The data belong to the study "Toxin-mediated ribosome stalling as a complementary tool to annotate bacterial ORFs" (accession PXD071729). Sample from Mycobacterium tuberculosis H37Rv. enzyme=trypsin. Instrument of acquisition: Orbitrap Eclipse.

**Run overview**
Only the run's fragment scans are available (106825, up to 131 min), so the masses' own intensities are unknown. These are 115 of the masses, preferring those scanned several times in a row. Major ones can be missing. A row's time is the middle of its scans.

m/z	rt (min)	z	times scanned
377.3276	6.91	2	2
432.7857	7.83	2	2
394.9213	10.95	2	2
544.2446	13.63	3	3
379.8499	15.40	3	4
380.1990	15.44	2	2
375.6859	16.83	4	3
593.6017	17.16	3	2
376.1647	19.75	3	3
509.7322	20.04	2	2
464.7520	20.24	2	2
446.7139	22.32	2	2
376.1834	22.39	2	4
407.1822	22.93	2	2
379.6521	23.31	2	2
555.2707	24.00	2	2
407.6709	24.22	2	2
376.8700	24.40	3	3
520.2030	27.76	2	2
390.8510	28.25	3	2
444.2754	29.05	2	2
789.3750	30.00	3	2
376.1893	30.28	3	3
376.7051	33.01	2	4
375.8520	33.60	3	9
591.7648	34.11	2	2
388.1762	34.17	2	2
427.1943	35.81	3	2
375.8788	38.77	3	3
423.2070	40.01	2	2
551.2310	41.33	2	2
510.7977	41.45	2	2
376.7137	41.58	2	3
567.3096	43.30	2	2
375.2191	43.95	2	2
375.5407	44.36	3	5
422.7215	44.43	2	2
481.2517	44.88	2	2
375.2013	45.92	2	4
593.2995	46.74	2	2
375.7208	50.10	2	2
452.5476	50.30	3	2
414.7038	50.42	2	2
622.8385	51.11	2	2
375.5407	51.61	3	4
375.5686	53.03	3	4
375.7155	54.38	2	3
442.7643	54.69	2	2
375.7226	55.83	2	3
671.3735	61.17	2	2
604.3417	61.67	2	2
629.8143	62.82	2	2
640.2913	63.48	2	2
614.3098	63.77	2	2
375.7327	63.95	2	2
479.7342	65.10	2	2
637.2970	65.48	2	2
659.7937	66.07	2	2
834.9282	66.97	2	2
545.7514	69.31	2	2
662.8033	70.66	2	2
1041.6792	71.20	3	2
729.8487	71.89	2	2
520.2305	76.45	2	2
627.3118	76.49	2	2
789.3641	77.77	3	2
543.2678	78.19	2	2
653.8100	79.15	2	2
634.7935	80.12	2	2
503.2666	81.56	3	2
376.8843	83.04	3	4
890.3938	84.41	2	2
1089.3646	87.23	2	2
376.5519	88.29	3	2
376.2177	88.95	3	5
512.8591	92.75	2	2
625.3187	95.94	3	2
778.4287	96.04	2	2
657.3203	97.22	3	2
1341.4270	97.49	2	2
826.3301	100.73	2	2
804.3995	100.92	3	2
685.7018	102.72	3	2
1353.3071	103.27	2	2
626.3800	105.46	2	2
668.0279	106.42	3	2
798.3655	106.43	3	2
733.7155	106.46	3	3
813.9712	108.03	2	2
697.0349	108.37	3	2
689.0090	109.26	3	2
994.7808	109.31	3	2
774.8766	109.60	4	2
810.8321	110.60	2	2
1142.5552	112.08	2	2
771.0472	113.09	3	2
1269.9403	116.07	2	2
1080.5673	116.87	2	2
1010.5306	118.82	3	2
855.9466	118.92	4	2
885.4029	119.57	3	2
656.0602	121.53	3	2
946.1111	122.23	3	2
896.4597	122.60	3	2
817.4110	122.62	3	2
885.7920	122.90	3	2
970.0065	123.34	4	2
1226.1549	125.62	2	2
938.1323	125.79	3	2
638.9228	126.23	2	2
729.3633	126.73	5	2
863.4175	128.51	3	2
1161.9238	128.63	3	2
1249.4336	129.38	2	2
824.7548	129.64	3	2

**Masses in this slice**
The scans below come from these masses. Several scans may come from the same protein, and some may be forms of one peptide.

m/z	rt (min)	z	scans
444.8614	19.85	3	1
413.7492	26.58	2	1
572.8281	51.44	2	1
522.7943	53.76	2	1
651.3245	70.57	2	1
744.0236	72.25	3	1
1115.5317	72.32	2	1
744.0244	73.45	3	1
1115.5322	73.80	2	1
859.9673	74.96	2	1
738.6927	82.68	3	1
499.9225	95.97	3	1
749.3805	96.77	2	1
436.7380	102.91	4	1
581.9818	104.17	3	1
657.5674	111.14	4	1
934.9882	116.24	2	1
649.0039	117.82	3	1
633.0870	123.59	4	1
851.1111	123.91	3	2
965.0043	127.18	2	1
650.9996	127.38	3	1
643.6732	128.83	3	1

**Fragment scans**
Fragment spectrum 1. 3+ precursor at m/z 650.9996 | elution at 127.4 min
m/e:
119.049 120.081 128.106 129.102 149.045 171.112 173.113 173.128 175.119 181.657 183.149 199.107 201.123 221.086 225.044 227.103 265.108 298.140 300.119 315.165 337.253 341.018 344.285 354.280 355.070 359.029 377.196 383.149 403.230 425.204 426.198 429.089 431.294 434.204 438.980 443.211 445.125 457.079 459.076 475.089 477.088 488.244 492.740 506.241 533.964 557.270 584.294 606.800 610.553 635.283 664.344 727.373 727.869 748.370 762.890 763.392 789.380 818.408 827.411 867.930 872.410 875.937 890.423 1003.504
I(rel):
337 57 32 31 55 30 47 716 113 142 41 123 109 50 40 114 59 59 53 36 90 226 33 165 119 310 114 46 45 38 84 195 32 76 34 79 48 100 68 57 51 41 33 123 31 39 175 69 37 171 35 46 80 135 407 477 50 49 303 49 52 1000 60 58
Assigned peaks: 175.119 (y1 +R); 377.196 (y3 +AM); 506.241 (y4 +E); 635.283 (y5 +E); 748.370 (y6 +I); 557.270 (y9^2+ +E[+21.9819]TL); 606.800 (y10^2+ +V); 727.373 (y12^2+ +QI); 762.890 (y13^2+ +A); 827.411 (y14^2+ +E); 875.937 (y15^2+ +P); 584.294 (y15^3+); 201.123 (b2 +TV); 818.408 (y14-18^2+); 173.128 (a2); 199.107 (int(PE-28)); 227.103 (int(PE)); 298.140 (int(PEA)); 426.198 (int(PEAQ)); 443.211 (int(IEEA)); 727.869 (y12^2+ iso1); 763.392 (y13^2+ iso1)
Leading candidate: TVPEAQIVETLIEEAMR + a sodium ion in place of a proton (+21.982 Da) (site open)
Assignment confidence: 0.90
Could also be: none in contention
Source protein: 4-hydroxy-3-methylbut-2-en-1-yl diphosphate synthase (flavodoxin) (ispG, P9WKG3)

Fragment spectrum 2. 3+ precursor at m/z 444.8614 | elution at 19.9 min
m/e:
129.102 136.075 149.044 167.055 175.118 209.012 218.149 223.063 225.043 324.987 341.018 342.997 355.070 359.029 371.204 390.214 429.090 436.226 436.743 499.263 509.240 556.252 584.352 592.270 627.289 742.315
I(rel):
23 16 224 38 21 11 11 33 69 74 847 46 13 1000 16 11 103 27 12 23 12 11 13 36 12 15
Assigned peaks: -
Leading candidate: unknown

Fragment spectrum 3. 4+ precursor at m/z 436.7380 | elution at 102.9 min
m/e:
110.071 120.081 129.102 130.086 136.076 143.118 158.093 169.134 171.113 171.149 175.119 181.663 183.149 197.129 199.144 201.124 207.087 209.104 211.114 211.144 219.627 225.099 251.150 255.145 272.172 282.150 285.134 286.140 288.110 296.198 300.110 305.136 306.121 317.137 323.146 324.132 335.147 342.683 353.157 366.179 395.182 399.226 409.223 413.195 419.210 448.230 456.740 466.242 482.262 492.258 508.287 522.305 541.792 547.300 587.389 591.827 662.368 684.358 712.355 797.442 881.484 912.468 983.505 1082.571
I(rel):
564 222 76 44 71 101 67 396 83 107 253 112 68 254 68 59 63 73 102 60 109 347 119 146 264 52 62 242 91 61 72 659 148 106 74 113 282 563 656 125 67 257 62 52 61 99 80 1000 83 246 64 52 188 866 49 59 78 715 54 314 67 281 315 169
Assigned peaks: 175.119 (y1 +R); 272.172 (y2 +P); 547.300 (y4 +FQ); 684.358 (y5 +H); 342.683 (y5^2+); 797.442 (y6 +I); 399.226 (y6^2+); 912.468 (y7 +D); 456.740 (y7^2+); 983.505 (y8 +A); 492.258 (y8^2+); 1082.571 (y9 +V); 541.792 (y9^2+); 225.099 (b2 +HS); 353.157 (b3 +Q); 466.242 (b4 +I); 282.150 (b5^2+ +P); 662.368 (b6 +V); 158.093 (y1-17); 255.145 (y2-17); 207.087 (b2-18); 335.147 (b3-18); 448.230 (b4-18); 143.118 (int(VA-28)); 169.134 (int(PV-28)); 171.113 (int(VA)); 171.149 (int(VV-28)); 183.149 (int(IP-28)); 197.129 (int(PV)); 199.144 (int(VV)); 211.144 (int(IP)); 251.150 (int(IH)); 285.134 (int(HF)); 286.140 (int(VAD)); 296.198 (int(PVV)); 366.179 (int(DIH)); 413.195 (int(HFQ)); 482.262 (int(PVVAD)); 110.071 (imm. H); 120.081 (imm. F)
Leading candidate: HSQIPVVADIHFQPR
Assignment confidence: 0.99
Could also be: none in contention
Source protein: 4-hydroxy-3-methylbut-2-en-1-yl diphosphate synthase (flavodoxin) (ispG, P9WKG3)

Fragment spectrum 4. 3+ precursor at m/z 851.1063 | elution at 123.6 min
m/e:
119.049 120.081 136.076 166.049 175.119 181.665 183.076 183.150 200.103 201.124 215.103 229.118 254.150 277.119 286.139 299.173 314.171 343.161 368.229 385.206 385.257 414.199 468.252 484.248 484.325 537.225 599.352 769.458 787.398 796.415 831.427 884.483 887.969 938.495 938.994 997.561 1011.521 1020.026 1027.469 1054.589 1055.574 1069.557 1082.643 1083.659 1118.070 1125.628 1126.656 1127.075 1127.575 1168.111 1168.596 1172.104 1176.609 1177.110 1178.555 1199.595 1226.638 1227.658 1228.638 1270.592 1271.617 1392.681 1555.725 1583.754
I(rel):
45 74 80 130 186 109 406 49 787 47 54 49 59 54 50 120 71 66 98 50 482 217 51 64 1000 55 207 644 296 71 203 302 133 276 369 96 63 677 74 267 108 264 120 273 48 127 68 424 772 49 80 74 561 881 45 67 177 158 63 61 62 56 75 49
Assigned peaks: 175.119 (y1 +R); 385.257 (y3 +PL); 484.325 (y4 +V); 599.352 (y5 +D); 769.458 (y7 +GL); 884.483 (y8 +D); 997.561 (y9 +L); 1054.589 (y10 +G); 1125.628 (y11 +A); 831.427 (y16^2+); 887.969 (y17^2+ +L); 938.495 (y18^2+ +T); 1020.026 (y19^2+ +Y); 1069.557 (y20^2+ +V); 1127.075 (y21^2+ +D); 1176.609 (y22^2+ +V); 200.103 (b2 +AQ); 299.173 (b3 +V); 414.199 (b4 +D); 368.229 (y3-17); 787.398 (y15-17^2+); 1011.521 (y19-17^2+); 1118.070 (y21-18^2+); 183.076 (b2-17); 201.124 (int(VT)); 215.103 (int(VD)); 229.118 (int(LD)); 286.139 (int(GLD)); 314.171 (int(VDV)); 343.161 (int(QVD)); 385.206 (int(GLDV)); 136.076 (imm. Y); 938.994 (y18^2+ iso1); 1127.575 (y21^2+ iso1); 1177.110 (y22^2+ iso1)
Leading candidate: AQVDVYTLANEVTAGLDGLDVPLR and a sodium ion in place of a proton (+21.982 Da), position not fixed by the fragments
Assignment confidence: 0.90
Could also be: none in contention
Source protein: 4-hydroxy-3-methylbut-2-en-1-yl diphosphate synthase (flavodoxin) (ispG, P9WKG3)

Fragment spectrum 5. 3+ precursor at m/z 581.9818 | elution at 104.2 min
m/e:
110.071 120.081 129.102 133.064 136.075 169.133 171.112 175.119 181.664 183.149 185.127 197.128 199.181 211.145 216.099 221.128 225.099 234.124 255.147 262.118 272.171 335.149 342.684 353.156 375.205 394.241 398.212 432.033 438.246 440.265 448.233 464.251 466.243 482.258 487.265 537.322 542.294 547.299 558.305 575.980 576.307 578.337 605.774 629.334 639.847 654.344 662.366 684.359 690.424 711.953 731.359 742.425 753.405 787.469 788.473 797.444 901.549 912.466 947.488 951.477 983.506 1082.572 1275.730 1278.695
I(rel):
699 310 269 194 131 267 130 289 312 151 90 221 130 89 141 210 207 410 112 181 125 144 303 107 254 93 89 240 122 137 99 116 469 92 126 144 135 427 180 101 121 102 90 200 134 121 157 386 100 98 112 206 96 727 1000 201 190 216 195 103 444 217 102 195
The same neutral mass as scan 3, in a different charge state. Shared peaks include that scan's y2, y4, y5, y5^2+, y6, y7, y8 and y9.
Assigned peaks: 175.119 (y1 +R); 272.171 (y2 +P); 547.299 (y4 +FQ); 684.359 (y5 +H); 342.684 (y5^2+); 797.444 (y6 +I); 912.466 (y7 +D); 983.506 (y8 +A); 1082.572 (y9 +V); 1278.695 (y11 +PV); 639.847 (y11^2+); 225.099 (b2 +HS); 353.156 (b3 +Q); 466.243 (b4 +I); 662.366 (b6 +PV); 947.488 (b9 +VAD); 255.147 (y2-17); 335.149 (b3-18); 448.233 (b4-18); 438.246 (a4); 575.980 (precursor-18^3+); 576.307 (precursor-17^3+); 169.133 (int(PV-28)); 171.112 (int(VA)); 183.149 (int(IP-28)); 197.128 (int(PV)); 211.145 (int(IP)); 216.099 (int(SQ)); 482.258 (int(PVVAD)); 110.071 (imm. H); 120.081 (imm. F)
Leading candidate: HSQIPVVADIHFQPR
Assignment confidence: 0.99
Could also be: none in contention
Source protein: 4-hydroxy-3-methylbut-2-en-1-yl diphosphate synthase (flavodoxin) (ispG, P9WKG3)

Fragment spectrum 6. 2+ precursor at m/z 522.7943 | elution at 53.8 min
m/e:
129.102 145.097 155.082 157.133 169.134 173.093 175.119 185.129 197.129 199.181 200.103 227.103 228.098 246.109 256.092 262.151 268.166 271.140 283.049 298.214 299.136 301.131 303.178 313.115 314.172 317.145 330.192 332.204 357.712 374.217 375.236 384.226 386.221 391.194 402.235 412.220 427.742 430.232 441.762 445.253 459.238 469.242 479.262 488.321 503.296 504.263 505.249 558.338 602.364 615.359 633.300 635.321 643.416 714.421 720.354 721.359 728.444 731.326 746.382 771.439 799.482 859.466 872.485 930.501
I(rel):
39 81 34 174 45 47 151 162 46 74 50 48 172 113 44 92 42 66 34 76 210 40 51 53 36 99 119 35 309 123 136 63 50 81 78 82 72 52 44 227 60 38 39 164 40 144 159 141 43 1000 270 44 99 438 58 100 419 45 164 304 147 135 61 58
Assigned peaks: 175.119 (y1 +R); 303.178 (y3 +AG); 374.217 (y4 +A); 445.253 (y5 +A); 558.338 (y6 +L); 615.359 (y7 +G); 728.444 (y8 +L); 799.482 (y9 +A); 246.109 (b3 +SGT); 317.145 (b4 +A); 430.232 (b5 +L); 441.762 (y10-18^2+); 228.098 (b3-18); 299.136 (b4-18); 412.220 (b5-18); 469.242 (b6-18); 402.235 (a5); 200.103 (int(AAG)); 271.140 (int(AAAG))
Leading candidate: SGTALGLAAAGR
Assignment confidence: 0.99
Could also be: none in contention
Source protein: Methyltransferase domain-containing protein (Rv3120, O05796)
Likely co-fragmented peptide: IALIESQGGR [z=2] - 185.129 (b2); 298.214 (b3); 633.300 (y6); 746.382 (y7); 859.466 (y8); 930.501 (y9)

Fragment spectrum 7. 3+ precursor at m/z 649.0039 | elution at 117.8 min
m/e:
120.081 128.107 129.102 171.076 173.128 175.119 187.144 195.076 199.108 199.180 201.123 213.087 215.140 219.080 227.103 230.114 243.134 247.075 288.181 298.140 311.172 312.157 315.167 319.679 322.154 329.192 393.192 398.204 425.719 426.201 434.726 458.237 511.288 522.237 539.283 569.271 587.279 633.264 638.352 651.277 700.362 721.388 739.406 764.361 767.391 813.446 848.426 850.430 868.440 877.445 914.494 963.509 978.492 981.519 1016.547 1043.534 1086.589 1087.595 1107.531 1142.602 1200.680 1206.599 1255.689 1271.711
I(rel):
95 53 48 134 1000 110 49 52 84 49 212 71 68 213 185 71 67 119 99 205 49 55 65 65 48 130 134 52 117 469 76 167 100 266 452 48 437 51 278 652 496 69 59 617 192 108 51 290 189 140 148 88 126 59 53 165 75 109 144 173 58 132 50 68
Assigned peaks: 175.119 (y1 +R); 322.154 (y2 +M[+15.9949]); 393.192 (y3 +A); 522.237 (y4 +E); 651.277 (y5 +E); 764.361 (y6 +I); 877.445 (y7 +L); 978.492 (y8 +T); 1107.531 (y9 +E); 1206.599 (y10 +V); 201.123 (b2 +TV); 329.192 (y3-64); 458.237 (y4-64); 587.279 (y5-64); 633.264 (y5-18); 700.362 (y6-64); 813.446 (y7-64); 914.494 (y8-64); 1043.534 (y9-64); 1142.602 (y10-64); 1255.689 (y11-64); 721.388 (b7-18); 173.128 (a2); 298.140 (int(PEA)); 426.201 (int(PEAQ)); 539.283 (int(PEAQI)); 638.352 (int(PEAQIV))
Leading candidate: TVPEAQIVETLIEEAM[+15.9949]R
Assignment confidence: 0.99
Could also be: none in contention
Source protein: 4-hydroxy-3-methylbut-2-en-1-yl diphosphate synthase (flavodoxin) (ispG, P9WKG3)

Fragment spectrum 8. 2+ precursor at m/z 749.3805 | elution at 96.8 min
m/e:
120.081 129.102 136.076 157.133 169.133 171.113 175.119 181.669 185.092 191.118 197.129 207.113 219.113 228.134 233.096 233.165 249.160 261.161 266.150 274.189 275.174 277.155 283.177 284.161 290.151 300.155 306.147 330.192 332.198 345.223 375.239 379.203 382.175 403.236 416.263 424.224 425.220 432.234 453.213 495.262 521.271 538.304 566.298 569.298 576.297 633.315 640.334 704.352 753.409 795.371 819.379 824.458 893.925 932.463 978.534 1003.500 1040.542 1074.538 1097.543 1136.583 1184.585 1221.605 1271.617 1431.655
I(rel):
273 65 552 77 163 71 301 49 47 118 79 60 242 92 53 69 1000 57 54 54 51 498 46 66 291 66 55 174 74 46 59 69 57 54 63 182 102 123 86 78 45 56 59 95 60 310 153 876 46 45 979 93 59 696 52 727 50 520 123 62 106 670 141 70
Assigned peaks: 175.119 (y1 +R); 274.189 (y2 +V); 345.223 (y3 +A); 416.263 (y4 +A); 576.297 (y5 +C[+57.0215]); 633.315 (y6 +G); 704.352 (y7 +A); 819.379 (y8 +D); 932.463 (y9 +I); 1003.500 (y10 +A); 1074.538 (y11 +A); 1221.605 (y12 +F); 277.155 (b2 +YI); 424.224 (b3 +F); 495.262 (b4 +A); 566.298 (b5 +A); 249.160 (a2); 538.304 (a5); 171.113 (int(AV)); 191.118 (int(FA-28)); 219.113 (int(FA)); 233.165 (int(IF-28)); 261.161 (int(IF)); 290.151 (int(FAA)); 300.155 (int(AID)); 332.198 (int(IFA)); 403.236 (int(IFAA)); 120.081 (imm. F); 136.076 (imm. Y)
Leading candidate: YIFAAIDAGC[+57.0215]AAVR
Assignment confidence: 0.99
Could also be: none in contention
Source protein: 4-hydroxy-3-methylbut-2-en-1-yl diphosphate synthase (flavodoxin) (ispG, P9WKG3)
Likely co-fragmented peptide: AGVMTPVSAC[+57.0215]SSGSEAIAHAWR [z=3] - 228.134 (b3); 432.234 (y3); 569.298 (y4); 640.334 (y5); 824.458 (y7); 1184.585 (y11); 1271.617 (y12); 1431.655 (y13)

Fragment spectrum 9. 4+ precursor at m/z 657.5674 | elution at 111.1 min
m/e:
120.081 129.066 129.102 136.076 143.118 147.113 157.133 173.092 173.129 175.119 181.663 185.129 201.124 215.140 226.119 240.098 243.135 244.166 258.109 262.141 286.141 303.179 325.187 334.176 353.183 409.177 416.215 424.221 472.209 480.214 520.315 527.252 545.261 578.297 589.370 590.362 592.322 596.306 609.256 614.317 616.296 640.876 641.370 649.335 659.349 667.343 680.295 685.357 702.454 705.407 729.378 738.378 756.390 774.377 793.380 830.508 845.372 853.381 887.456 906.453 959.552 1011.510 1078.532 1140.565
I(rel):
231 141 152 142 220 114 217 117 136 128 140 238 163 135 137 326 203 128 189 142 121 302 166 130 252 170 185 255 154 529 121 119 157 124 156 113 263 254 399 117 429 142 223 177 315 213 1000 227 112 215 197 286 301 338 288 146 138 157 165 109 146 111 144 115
Assigned peaks: -
Leading candidate: no confident match

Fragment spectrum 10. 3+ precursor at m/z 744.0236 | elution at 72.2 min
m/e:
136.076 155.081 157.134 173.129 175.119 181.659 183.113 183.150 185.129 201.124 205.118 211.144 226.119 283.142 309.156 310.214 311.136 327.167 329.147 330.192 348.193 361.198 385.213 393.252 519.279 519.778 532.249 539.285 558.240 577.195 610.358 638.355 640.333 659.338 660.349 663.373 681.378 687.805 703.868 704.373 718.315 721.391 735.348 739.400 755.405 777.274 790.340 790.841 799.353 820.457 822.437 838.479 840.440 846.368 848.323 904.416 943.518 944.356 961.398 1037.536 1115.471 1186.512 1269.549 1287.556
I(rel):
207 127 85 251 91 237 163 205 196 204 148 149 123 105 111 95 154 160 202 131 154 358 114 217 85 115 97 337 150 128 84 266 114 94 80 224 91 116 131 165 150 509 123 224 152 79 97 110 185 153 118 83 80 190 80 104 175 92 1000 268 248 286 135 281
Assigned peaks: 205.118 (y2 +VS); 943.518 (y10); 185.129 (b2 +LA); 385.213 (b4 +AE); 532.249 (b5 +M[+15.9949]); 718.315 (b7 +GE); 846.368 (b8 +Q); 961.398 (b9 +D); 1115.471 (b11 +PG); 1186.512 (b12 +A); 1287.556 (b13 +T); 944.356 (b9-17); 1269.549 (b13-18); 157.134 (a2); 226.119 (int(PGA)); 310.214 (int(PIV)); 327.167 (int(PGAT)); 329.147 (int(PSGS)); 539.285 (int(PSGSPI))
Leading candidate: LAAEM[+15.9949]GEQDPGATPSGSPIVTVS
Assignment confidence: 0.90
Could also be: none in contention
Source protein: 4-hydroxy-3-methylbut-2-en-1-yl diphosphate synthase (flavodoxin) (ispG, P9WKG3)

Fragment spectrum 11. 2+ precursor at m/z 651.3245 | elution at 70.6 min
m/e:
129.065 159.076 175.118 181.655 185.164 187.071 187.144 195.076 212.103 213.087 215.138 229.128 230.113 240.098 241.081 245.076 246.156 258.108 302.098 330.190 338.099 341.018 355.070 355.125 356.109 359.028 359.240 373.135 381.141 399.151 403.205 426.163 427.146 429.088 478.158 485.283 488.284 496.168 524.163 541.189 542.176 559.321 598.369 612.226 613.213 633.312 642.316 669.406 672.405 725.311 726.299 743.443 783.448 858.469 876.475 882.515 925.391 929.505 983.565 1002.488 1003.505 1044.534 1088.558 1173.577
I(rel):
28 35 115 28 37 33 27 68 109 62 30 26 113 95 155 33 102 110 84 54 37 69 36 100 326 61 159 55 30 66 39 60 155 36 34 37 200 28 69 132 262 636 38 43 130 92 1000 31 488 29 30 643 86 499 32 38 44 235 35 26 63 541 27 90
Assigned peaks: 175.118 (y1 +R); 246.156 (y2 +A); 359.240 (y3 +I); 488.284 (y4 +E); 559.321 (y5 +A); 672.405 (y6 +L); 743.443 (y7 +A); 858.469 (y8 +D); 929.505 (y9 +A); 1044.534 (y10 +D); 1173.577 (y11 +E); 258.108 (b2 +QE); 373.135 (b3 +D); 229.128 (y2-17); 240.098 (b2-18); 241.081 (b2-17); 355.125 (b3-18); 356.109 (b3-17); 426.163 (b4-18); 427.146 (b4-17); 541.189 (b5-18); 542.176 (b5-17); 612.226 (b6-18); 613.213 (b6-17); 725.311 (b7-18); 726.299 (b7-17); 925.391 (b9-18); 230.113 (a2); 642.316 (precursor-18^2+); 159.076 (int(DA-28)); 187.071 (int(DA)); 245.076 (int(ED)); 302.098 (int(DAD))
Leading candidate: QEDADALAEIAR
Assignment confidence: 0.90
Could also be: none in contention
Source protein: 4-hydroxy-3-methylbut-2-en-1-yl diphosphate synthase (flavodoxin) (ispG, P9WKG3)
Likely co-fragmented peptide: YGVTVNAIAPAAR [z=2] - 485.283 (y5); 598.369 (y6); 669.406 (y7); 783.448 (y8); 882.515 (y9); 983.565 (y10)

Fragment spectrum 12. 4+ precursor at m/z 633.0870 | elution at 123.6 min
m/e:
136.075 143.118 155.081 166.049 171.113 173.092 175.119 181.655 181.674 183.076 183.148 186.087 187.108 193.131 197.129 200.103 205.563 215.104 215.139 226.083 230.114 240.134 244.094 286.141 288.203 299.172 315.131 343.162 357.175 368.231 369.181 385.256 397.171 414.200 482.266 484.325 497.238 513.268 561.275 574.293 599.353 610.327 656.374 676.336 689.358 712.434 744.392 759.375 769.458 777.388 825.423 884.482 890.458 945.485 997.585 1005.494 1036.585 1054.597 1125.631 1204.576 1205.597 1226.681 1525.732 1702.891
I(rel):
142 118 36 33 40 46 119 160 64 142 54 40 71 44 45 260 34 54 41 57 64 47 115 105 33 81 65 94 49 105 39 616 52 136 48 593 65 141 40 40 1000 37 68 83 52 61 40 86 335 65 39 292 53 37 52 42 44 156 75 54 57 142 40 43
Against scan 4, this peptide measures about 21.98 Da lighter. Recurring here: scan 4's y1, y3, y4, y5, y7, y8, y10 and y11.
Assigned peaks: 175.119 (y1 +R); 288.203 (y2 +L); 385.256 (y3 +P); 193.131 (y3^2+); 484.325 (y4 +V); 599.353 (y5 +D); 712.434 (y6 +L); 769.458 (y7 +G); 884.482 (y8 +D); 997.585 (y9 +L); 1054.597 (y10 +G); 1125.631 (y11 +A); 1226.681 (y12 +T); 200.103 (b2 +AQ); 299.172 (b3 +V); 414.200 (b4 +D); 513.268 (b5 +V); 676.336 (b6 +Y); 777.388 (b7 +T); 890.458 (b8 +L); 1204.576 (b11 +ANE); 368.231 (y3-17); 1036.585 (y10-18); 183.076 (b2-17); 397.171 (b4-17); 759.375 (b7-18); 143.118 (int(GL-28)); 155.081 (int(TA-18)); 171.113 (int(GL)); 173.092 (int(TA)); 186.087 (int(AN)); 187.108 (int(VD-28)); 197.129 (int(VP)); 215.104 (int(VD)); 215.139 (int(TL)); 226.083 (int(NE-18)); 230.114 (int(TAG)); 244.094 (int(NE)); 286.141 (int(GLD)); 315.131 (int(ANE)); 343.162 (int(QVD)); 357.175 (int(AGLD)); 136.075 (imm. Y)
Leading candidate: AQVDVYTLANEVTAGLDGLDVPLR
Assignment confidence: 0.99
Could also be: none in contention
Source protein: 4-hydroxy-3-methylbut-2-en-1-yl diphosphate synthase (flavodoxin) (ispG, P9WKG3)

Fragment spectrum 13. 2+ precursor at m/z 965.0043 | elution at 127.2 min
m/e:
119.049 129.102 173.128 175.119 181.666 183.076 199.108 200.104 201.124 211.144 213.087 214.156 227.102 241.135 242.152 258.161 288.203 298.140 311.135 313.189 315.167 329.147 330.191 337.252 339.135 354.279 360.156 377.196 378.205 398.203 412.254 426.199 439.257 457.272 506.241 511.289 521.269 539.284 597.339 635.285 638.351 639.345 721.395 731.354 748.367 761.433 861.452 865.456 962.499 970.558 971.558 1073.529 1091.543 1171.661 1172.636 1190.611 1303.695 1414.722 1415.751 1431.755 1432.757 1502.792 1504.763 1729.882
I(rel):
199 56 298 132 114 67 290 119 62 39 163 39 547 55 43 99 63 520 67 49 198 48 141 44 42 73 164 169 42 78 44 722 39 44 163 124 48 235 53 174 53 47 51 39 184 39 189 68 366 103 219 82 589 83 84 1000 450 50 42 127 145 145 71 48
Against scan 7, this peptide measures about 16.00 Da lighter. The peaks in common include that scan's b2 and y1. Moved by the same mass: that scan's y3 to 377.196, y4 to 506.241, y5 to 635.285, y6 to 748.367, y7 to 861.452.
Assigned peaks: 175.119 (y1 +R); 377.196 (y3 +AM); 506.241 (y4 +E); 635.285 (y5 +E); 748.367 (y6 +I); 861.452 (y7 +L); 962.499 (y8 +T); 1091.543 (y9 +E); 1190.611 (y10 +V); 1303.695 (y11 +I); 1431.755 (y12 +Q); 1502.792 (y13 +A); 201.124 (b2 +TV); 1073.529 (y9-18); 1414.722 (y12-17); 721.395 (b7-18); 173.128 (a2); 199.108 (int(PE-28)); 200.104 (int(AQ)); 214.156 (int(QI-28)); 227.102 (int(PE)); 242.152 (int(QI)); 298.140 (int(PEA)); 311.135 (int(EAQ-18)); 313.189 (int(AQI)); 329.147 (int(EAQ)); 412.254 (int(AQIV)); 426.199 (int(PEAQ)); 539.284 (int(PEAQI)); 638.351 (int(PEAQIV)); 1432.757 (y12 iso1)
Leading candidate: TVPEAQIVETLIEEAMR
Assignment confidence: 0.99
Could also be: none in contention
Source protein: 4-hydroxy-3-methylbut-2-en-1-yl diphosphate synthase (flavodoxin) (ispG, P9WKG3)

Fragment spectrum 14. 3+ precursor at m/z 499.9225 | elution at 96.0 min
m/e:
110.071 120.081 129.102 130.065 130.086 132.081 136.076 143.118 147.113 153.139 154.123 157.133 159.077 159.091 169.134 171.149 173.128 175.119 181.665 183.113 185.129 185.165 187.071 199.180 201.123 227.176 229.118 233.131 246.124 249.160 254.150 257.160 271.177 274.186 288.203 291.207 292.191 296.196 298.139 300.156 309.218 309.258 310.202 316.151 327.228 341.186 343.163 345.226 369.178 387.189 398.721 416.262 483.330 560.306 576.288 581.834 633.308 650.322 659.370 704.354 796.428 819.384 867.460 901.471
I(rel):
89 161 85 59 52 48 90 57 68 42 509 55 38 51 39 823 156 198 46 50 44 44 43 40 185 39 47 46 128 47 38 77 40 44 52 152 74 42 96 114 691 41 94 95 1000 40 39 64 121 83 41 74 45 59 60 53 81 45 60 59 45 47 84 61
Same neutral mass as scan 8, in a different charge state. Shared peaks include that scan's y1, y2, y3, y4, y5, y6, y7 and y8.
Assigned peaks: 175.119 (y1 +R); 274.186 (y2 +V); 345.226 (y3 +A); 416.262 (y4 +A); 576.288 (y5 +C[+57.0215]); 633.308 (y6 +G); 704.354 (y7 +A); 819.384 (y8 +D); 257.160 (y2-17); 249.160 (a2); 120.081 (imm. F); 136.076 (imm. Y)
Leading candidate: YIFAAIDAGC[+57.0215]AAVR
Assignment confidence: 0.90
Could also be: none in contention
Source protein: 4-hydroxy-3-methylbut-2-en-1-yl diphosphate synthase (flavodoxin) (ispG, P9WKG3)

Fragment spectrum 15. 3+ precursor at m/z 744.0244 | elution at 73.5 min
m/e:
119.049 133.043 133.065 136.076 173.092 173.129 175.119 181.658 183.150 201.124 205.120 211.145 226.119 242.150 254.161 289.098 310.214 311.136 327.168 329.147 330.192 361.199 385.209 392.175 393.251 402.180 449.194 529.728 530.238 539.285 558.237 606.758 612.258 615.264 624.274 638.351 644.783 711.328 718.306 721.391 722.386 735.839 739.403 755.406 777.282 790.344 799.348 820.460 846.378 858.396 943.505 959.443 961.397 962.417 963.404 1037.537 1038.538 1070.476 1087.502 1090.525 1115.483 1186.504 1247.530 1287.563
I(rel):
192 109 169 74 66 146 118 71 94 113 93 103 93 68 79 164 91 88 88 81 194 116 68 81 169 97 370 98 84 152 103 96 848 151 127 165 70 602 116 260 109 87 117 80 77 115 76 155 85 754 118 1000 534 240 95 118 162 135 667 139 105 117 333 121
Same precursor as scan 10. Recurring here: that scan's b7, b8, b9, b11, b12, b13, y2 and y10.
Assigned peaks: 205.120 (y2 +VS); 943.505 (y10); 385.209 (b4); 718.306 (b7 +M[+15.9949]GE); 846.378 (b8 +Q); 961.397 (b9 +D); 1115.483 (b11 +PG); 1186.504 (b12 +A); 1287.563 (b13 +T)
Leading candidate: LAAEM[+15.9949]GEQDPGATPSGSPIVTVS
Assignment confidence: 0.90
Could also be: none in contention
Source protein: 4-hydroxy-3-methylbut-2-en-1-yl diphosphate synthase (flavodoxin) (ispG, P9WKG3)

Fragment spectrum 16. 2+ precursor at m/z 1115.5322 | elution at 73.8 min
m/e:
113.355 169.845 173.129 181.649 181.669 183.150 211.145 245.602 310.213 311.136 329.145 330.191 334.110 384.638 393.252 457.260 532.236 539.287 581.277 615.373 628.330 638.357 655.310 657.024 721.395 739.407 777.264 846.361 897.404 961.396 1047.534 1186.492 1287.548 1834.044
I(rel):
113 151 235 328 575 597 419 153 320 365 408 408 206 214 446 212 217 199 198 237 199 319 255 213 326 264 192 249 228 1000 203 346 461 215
The same neutral mass as scan 10, in a different charge state, but 2 min later. Recurring here: scan 10's b5, b8, b9, b12 and b13.
Assigned peaks: 615.373 (y6); 532.236 (b5); 846.361 (b8 +GEQ); 961.396 (b9 +D); 1186.492 (b12 +PGA); 1287.548 (b13 +T); 310.213 (int(PIV)); 329.145 (int(PSGS))
Leading candidate: LAAEM[+15.9949]GEQDPGATPSGSPIVTVS
Assignment confidence: 0.90
Could also be: none in contention
Source protein: 4-hydroxy-3-methylbut-2-en-1-yl diphosphate synthase (flavodoxin) (ispG, P9WKG3)

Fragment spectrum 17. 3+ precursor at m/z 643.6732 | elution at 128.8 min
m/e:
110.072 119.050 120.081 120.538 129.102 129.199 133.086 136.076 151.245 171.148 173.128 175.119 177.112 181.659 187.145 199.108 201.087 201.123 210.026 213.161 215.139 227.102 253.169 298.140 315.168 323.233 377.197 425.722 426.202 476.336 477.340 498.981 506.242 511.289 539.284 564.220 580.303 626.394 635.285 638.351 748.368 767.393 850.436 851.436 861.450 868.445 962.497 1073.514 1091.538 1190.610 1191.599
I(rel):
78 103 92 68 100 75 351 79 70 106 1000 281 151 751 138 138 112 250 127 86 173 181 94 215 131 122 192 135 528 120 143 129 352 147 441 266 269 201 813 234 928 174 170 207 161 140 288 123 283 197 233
The same neutral mass as scan 13, in a different charge state, but 2 min later. Shared peaks include scan 13's y3, y4, y5, y6, y7, y8, y9 and y10.
Assigned peaks: 175.119 (y1 +R); 377.197 (y3 +AM); 506.242 (y4 +E); 635.285 (y5 +E); 748.368 (y6 +I); 861.450 (y7 +L); 962.497 (y8 +T); 1091.538 (y9 +E); 1190.610 (y10 +V); 201.123 (b2 +TV); 173.128 (a2); 187.145 (int(TL-28)); 199.108 (int(PE-28)); 201.087 (int(EA)); 213.161 (int(IV)); 215.139 (int(TL)); 227.102 (int(PE)); 298.140 (int(PEA)); 426.202 (int(PEAQ)); 539.284 (int(PEAQI)); 638.351 (int(PEAQIV))
Leading candidate: TVPEAQIVETLIEEAMR
Assignment confidence: 0.99
Could also be: none in contention
Source protein: 4-hydroxy-3-methylbut-2-en-1-yl diphosphate synthase (flavodoxin) (ispG, P9WKG3)

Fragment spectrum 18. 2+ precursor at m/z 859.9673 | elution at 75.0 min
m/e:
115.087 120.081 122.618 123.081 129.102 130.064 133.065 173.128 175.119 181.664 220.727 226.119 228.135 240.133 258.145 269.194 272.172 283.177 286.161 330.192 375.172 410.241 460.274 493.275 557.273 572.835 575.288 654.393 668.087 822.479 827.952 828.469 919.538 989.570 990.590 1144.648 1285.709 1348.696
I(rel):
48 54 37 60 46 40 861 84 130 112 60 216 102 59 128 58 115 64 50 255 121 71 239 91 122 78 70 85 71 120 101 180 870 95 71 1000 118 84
Assigned peaks: 175.119 (y1 +R); 272.172 (y2 +P); 654.393 (y6); 822.479 (y8 +PA); 919.538 (y9 +P); 460.274 (y9^2+); 1144.648 (y11 +PQ); 572.835 (y11^2+); 1348.696 (y13 +GM[+15.9949]); 258.145 (b3 +TVG); 575.288 (b6 +LGM[+15.9949]); 240.133 (b3-18); 410.241 (b5-18); 557.273 (b6-18); 173.128 (a2); 226.119 (int(PQ)); 228.135 (int(GLG)); 375.172 (int(GLGM[+15.9949]))
Leading candidate: TVGLGM[+15.9949]PQPPAPTLAPR
Assignment confidence: 0.99
Could also be: none in contention
Source protein: 4-hydroxy-3-methylbut-2-en-1-yl diphosphate synthase (flavodoxin) (ispG, P9WKG3)

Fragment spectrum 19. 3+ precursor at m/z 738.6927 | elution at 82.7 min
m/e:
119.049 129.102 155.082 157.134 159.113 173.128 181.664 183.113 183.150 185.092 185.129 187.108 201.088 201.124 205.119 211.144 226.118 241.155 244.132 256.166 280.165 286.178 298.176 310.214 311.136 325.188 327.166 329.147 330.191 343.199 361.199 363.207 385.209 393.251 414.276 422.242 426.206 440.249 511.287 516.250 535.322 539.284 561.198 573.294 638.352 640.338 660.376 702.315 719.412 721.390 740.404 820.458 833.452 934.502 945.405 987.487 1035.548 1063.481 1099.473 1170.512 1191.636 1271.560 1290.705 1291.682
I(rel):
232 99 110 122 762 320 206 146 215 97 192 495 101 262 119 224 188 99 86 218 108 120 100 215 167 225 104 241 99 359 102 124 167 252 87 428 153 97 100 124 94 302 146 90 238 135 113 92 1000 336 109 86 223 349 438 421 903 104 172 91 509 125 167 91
Compared with scan 10, this peptide measures about 15.99 Da lighter. Recurring here: scan 10's b2, b4 and y2. Shifted by that mass: that scan's b5 to 516.250, b7 to 702.315, b9 to 945.405, b11 to 1099.473, b12 to 1170.512.
Assigned peaks: 205.119 (y2 +VS); 185.129 (b2 +LA); 256.166 (b3 +A); 385.209 (b4 +E); 516.250 (b5 +M); 702.315 (b7 +GE); 945.405 (b9 +QD); 1099.473 (b11 +PG); 1170.512 (b12 +A); 1271.560 (b13 +T); 187.108 (y2-18); 157.134 (a2)
Leading candidate: LAAEMGEQDPGATPSGSPIVTVS
Assignment confidence: 0.90
Could also be: none in contention
Source protein: 4-hydroxy-3-methylbut-2-en-1-yl diphosphate synthase (flavodoxin) (ispG, P9WKG3)
Likely co-fragmented peptide: SVVGVTTNPSIFQK [z=2] - 286.178 (b3); 343.199 (b4); 422.242 (y3); 535.322 (y4); 719.412 (y6); 833.452 (y7); 934.502 (y8); 1035.548 (y9); 1191.636 (y11); 1290.705 (y12)

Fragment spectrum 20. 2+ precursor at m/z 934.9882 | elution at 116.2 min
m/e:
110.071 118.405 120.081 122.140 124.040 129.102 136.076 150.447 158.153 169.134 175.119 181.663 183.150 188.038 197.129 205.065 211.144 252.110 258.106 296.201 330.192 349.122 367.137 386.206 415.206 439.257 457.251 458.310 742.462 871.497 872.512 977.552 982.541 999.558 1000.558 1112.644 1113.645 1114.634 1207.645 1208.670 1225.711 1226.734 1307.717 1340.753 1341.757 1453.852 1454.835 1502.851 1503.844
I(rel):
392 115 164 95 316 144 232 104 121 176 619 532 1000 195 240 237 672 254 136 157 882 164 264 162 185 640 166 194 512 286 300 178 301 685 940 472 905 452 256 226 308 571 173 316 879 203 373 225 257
Assigned peaks: 175.119 (y1 +R); 977.552 (y9); 1207.645 (y11 +MV); 1502.851 (y14 +PVV); 252.110 (b2 +HN); 367.137 (b3 +D); 349.122 (b3-18); 110.071 (imm. H); 136.076 (imm. Y); 1503.844 (y14 iso1)
Leading candidate: HNDPVVMVAAYELLAAR
Assignment confidence: 0.90
Could also be: none in contention
Source protein: 4-hydroxy-3-methylbut-2-en-1-yl diphosphate synthase (flavodoxin) (ispG, P9WKG3)
Likely co-fragmented peptide: GM[+15.9949]PLLDLIQEGNLGLIR [z=2] - 205.065 (b2); 458.310 (y4); 742.462 (y7); 871.497 (y8); 999.558 (y9); 1112.644 (y10); 1340.753 (y12)

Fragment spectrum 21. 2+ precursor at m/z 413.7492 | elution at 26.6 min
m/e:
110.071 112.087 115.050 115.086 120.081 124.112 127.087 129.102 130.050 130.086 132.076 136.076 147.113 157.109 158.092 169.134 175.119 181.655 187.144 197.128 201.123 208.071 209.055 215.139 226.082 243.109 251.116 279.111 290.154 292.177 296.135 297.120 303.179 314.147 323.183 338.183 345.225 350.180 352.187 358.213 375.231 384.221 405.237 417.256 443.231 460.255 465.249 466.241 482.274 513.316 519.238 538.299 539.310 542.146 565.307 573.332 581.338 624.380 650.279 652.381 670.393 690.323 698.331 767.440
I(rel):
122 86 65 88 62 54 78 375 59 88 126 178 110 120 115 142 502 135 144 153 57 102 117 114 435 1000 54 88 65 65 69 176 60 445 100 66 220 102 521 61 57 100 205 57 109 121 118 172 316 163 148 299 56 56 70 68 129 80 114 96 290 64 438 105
Assigned peaks: 175.119 (y1 +R); 345.225 (y3 +VA); 460.255 (y4 +D); 573.332 (y5 +I); 670.393 (y6 +P); 482.274 (b4); 581.338 (b5 +V); 652.381 (b6 +A); 157.109 (y1-18); 158.092 (y1-17); 443.231 (y4-17); 465.249 (b4-17); 624.380 (a6); 405.237 (precursor-17^2+); 112.087 (imm. R-17)
Leading candidate: RPIDVAR
Assignment confidence: 0.85
Could also be: RPLDVAR (0.05)
These differ only by I and L, which have the same mass.
Source protein: Methyltransferase domain-containing protein (Rv3120, O05796)

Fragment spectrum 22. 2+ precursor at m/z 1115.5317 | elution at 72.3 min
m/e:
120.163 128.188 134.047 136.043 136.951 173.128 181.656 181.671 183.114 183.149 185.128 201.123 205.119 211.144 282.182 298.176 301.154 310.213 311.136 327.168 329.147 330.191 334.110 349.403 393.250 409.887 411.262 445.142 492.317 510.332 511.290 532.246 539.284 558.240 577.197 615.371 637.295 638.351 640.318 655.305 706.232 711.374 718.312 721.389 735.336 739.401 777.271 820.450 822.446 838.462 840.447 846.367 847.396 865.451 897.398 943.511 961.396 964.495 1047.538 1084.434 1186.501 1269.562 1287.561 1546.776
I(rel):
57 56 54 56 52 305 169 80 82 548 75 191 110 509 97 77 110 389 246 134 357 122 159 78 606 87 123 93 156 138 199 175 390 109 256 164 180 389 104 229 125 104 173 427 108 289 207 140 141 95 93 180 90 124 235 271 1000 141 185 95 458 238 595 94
The same neutral mass as scan 10, in a different charge state and at about the same time. The peaks in common include that scan's b5, b7, b8, b9, b12, b13, y2 and y10.
Assigned peaks: 205.119 (y2 +VS); 615.371 (y6); 943.511 (y10); 185.128 (b2 +LA); 532.246 (b5 +AEM[+15.9949]); 718.312 (b7 +GE); 846.367 (b8 +Q); 961.396 (b9 +D); 1186.501 (b12 +PGA); 1287.561 (b13 +T); 897.398 (b9-64); 298.176 (int(SPI)); 310.213 (int(PIV)); 327.168 (int(PGAT)); 329.147 (int(PSGS)); 411.262 (int(PIVT)); 510.332 (int(PIVTV)); 539.284 (int(PSGSPI))
Leading candidate: LAAEM[+15.9949]GEQDPGATPSGSPIVTVS
Assignment confidence: 0.90
Could also be: none in contention
Source protein: 4-hydroxy-3-methylbut-2-en-1-yl diphosphate synthase (flavodoxin) (ispG, P9WKG3)

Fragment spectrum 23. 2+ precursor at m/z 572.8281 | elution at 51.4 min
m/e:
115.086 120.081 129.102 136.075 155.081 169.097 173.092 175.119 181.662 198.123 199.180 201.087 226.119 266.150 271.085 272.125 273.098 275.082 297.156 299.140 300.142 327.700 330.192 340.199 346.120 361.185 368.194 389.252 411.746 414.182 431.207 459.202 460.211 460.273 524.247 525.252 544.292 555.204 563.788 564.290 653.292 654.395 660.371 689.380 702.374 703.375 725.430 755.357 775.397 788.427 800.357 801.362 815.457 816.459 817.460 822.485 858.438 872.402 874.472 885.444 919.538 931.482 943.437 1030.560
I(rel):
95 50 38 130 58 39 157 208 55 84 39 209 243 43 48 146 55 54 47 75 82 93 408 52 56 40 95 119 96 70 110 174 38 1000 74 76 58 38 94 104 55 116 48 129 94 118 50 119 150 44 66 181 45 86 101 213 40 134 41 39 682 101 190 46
Compared with scan 18, the neutral mass is about 574.28 Da lighter. Recurring here: that scan's y1, y6, y8, y9 and y9^2+.
Assigned peaks: 175.119 (y1 +R); 654.395 (y6); 327.700 (y6^2+); 725.430 (y7 +A); 822.485 (y8 +P); 411.746 (y8^2+); 919.538 (y9 +P); 460.273 (y9^2+); 226.119 (b2 +PQ); 1030.560 (y10-17); 198.123 (a2); 266.150 (int(PPA))
Leading candidate: PQPPAPTLAPR
Assignment confidence: 0.99
Could also be: none in contention
Source protein: 4-hydroxy-3-methylbut-2-en-1-yl diphosphate synthase (flavodoxin) (ispG, P9WKG3)
Likely co-fragmented peptide: AEAAFEYADR [z=2] - 201.087 (b2); 272.125 (b3); 361.185 (y3); 524.247 (y4); 653.292 (y5); 800.357 (y6)

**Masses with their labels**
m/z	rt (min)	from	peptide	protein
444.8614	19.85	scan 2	unknown	-
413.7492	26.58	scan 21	RPIDVAR	Methyltransferase domain-containing protein (O05796)
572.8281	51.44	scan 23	PQPPAPTLAPR	ispG
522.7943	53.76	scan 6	SGTALGLAAAGR	Methyltransferase domain-containing protein (O05796)
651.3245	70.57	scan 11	QEDADALAEIAR	ispG
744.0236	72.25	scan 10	LAAEM[+15.9949]GEQDPGATPSGSPIVTVS	ispG
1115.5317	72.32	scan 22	LAAEM[+15.9949]GEQDPGATPSGSPIVTVS	ispG
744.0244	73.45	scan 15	LAAEM[+15.9949]GEQDPGATPSGSPIVTVS	ispG
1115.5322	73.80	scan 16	LAAEM[+15.9949]GEQDPGATPSGSPIVTVS	ispG
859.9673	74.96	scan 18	TVGLGM[+15.9949]PQPPAPTLAPR	ispG
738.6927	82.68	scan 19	LAAEMGEQDPGATPSGSPIVTVS	ispG
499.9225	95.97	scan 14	YIFAAIDAGC[+57.0215]AAVR	ispG
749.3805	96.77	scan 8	YIFAAIDAGC[+57.0215]AAVR	ispG
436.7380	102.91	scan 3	HSQIPVVADIHFQPR	ispG
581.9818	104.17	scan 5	HSQIPVVADIHFQPR	ispG
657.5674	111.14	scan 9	unknown	-
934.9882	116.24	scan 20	HNDPVVMVAAYELLAAR	ispG
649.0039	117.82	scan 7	TVPEAQIVETLIEEAM[+15.9949]R	ispG
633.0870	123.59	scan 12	AQVDVYTLANEVTAGLDGLDVPLR	ispG
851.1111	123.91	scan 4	AQVDVYTLANEVTAGLDGLDVPLR + a sodium ion in place of a proton (+21.982 Da) (site open)	ispG
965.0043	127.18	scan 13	TVPEAQIVETLIEEAMR	ispG
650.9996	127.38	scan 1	TVPEAQIVETLIEEAMR with a sodium ion in place of a proton (+21.982 Da) (unlocalised)	ispG
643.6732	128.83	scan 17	TVPEAQIVETLIEEAMR	ispG

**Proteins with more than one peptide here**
- Scans 1, 3, 4, 5, 7, 8, 10, 11, 12, 13, 14, 15, 16, 17, 18, 19, 20, 22 and 23: 9 peptides of 4-hydroxy-3-methylbut-2-en-1-yl diphosphate synthase (flavodoxin) (ispG, P9WKG3). These scans cover residues 2-18, 75-115, 192-208, 286-309 and 348-387 of its 387 residues.
- Scans 6 and 21: 2 peptides of Methyltransferase domain-containing protein (Rv3120, O05796). These scans cover residues 59-70 and 149-155 of its 200 residues.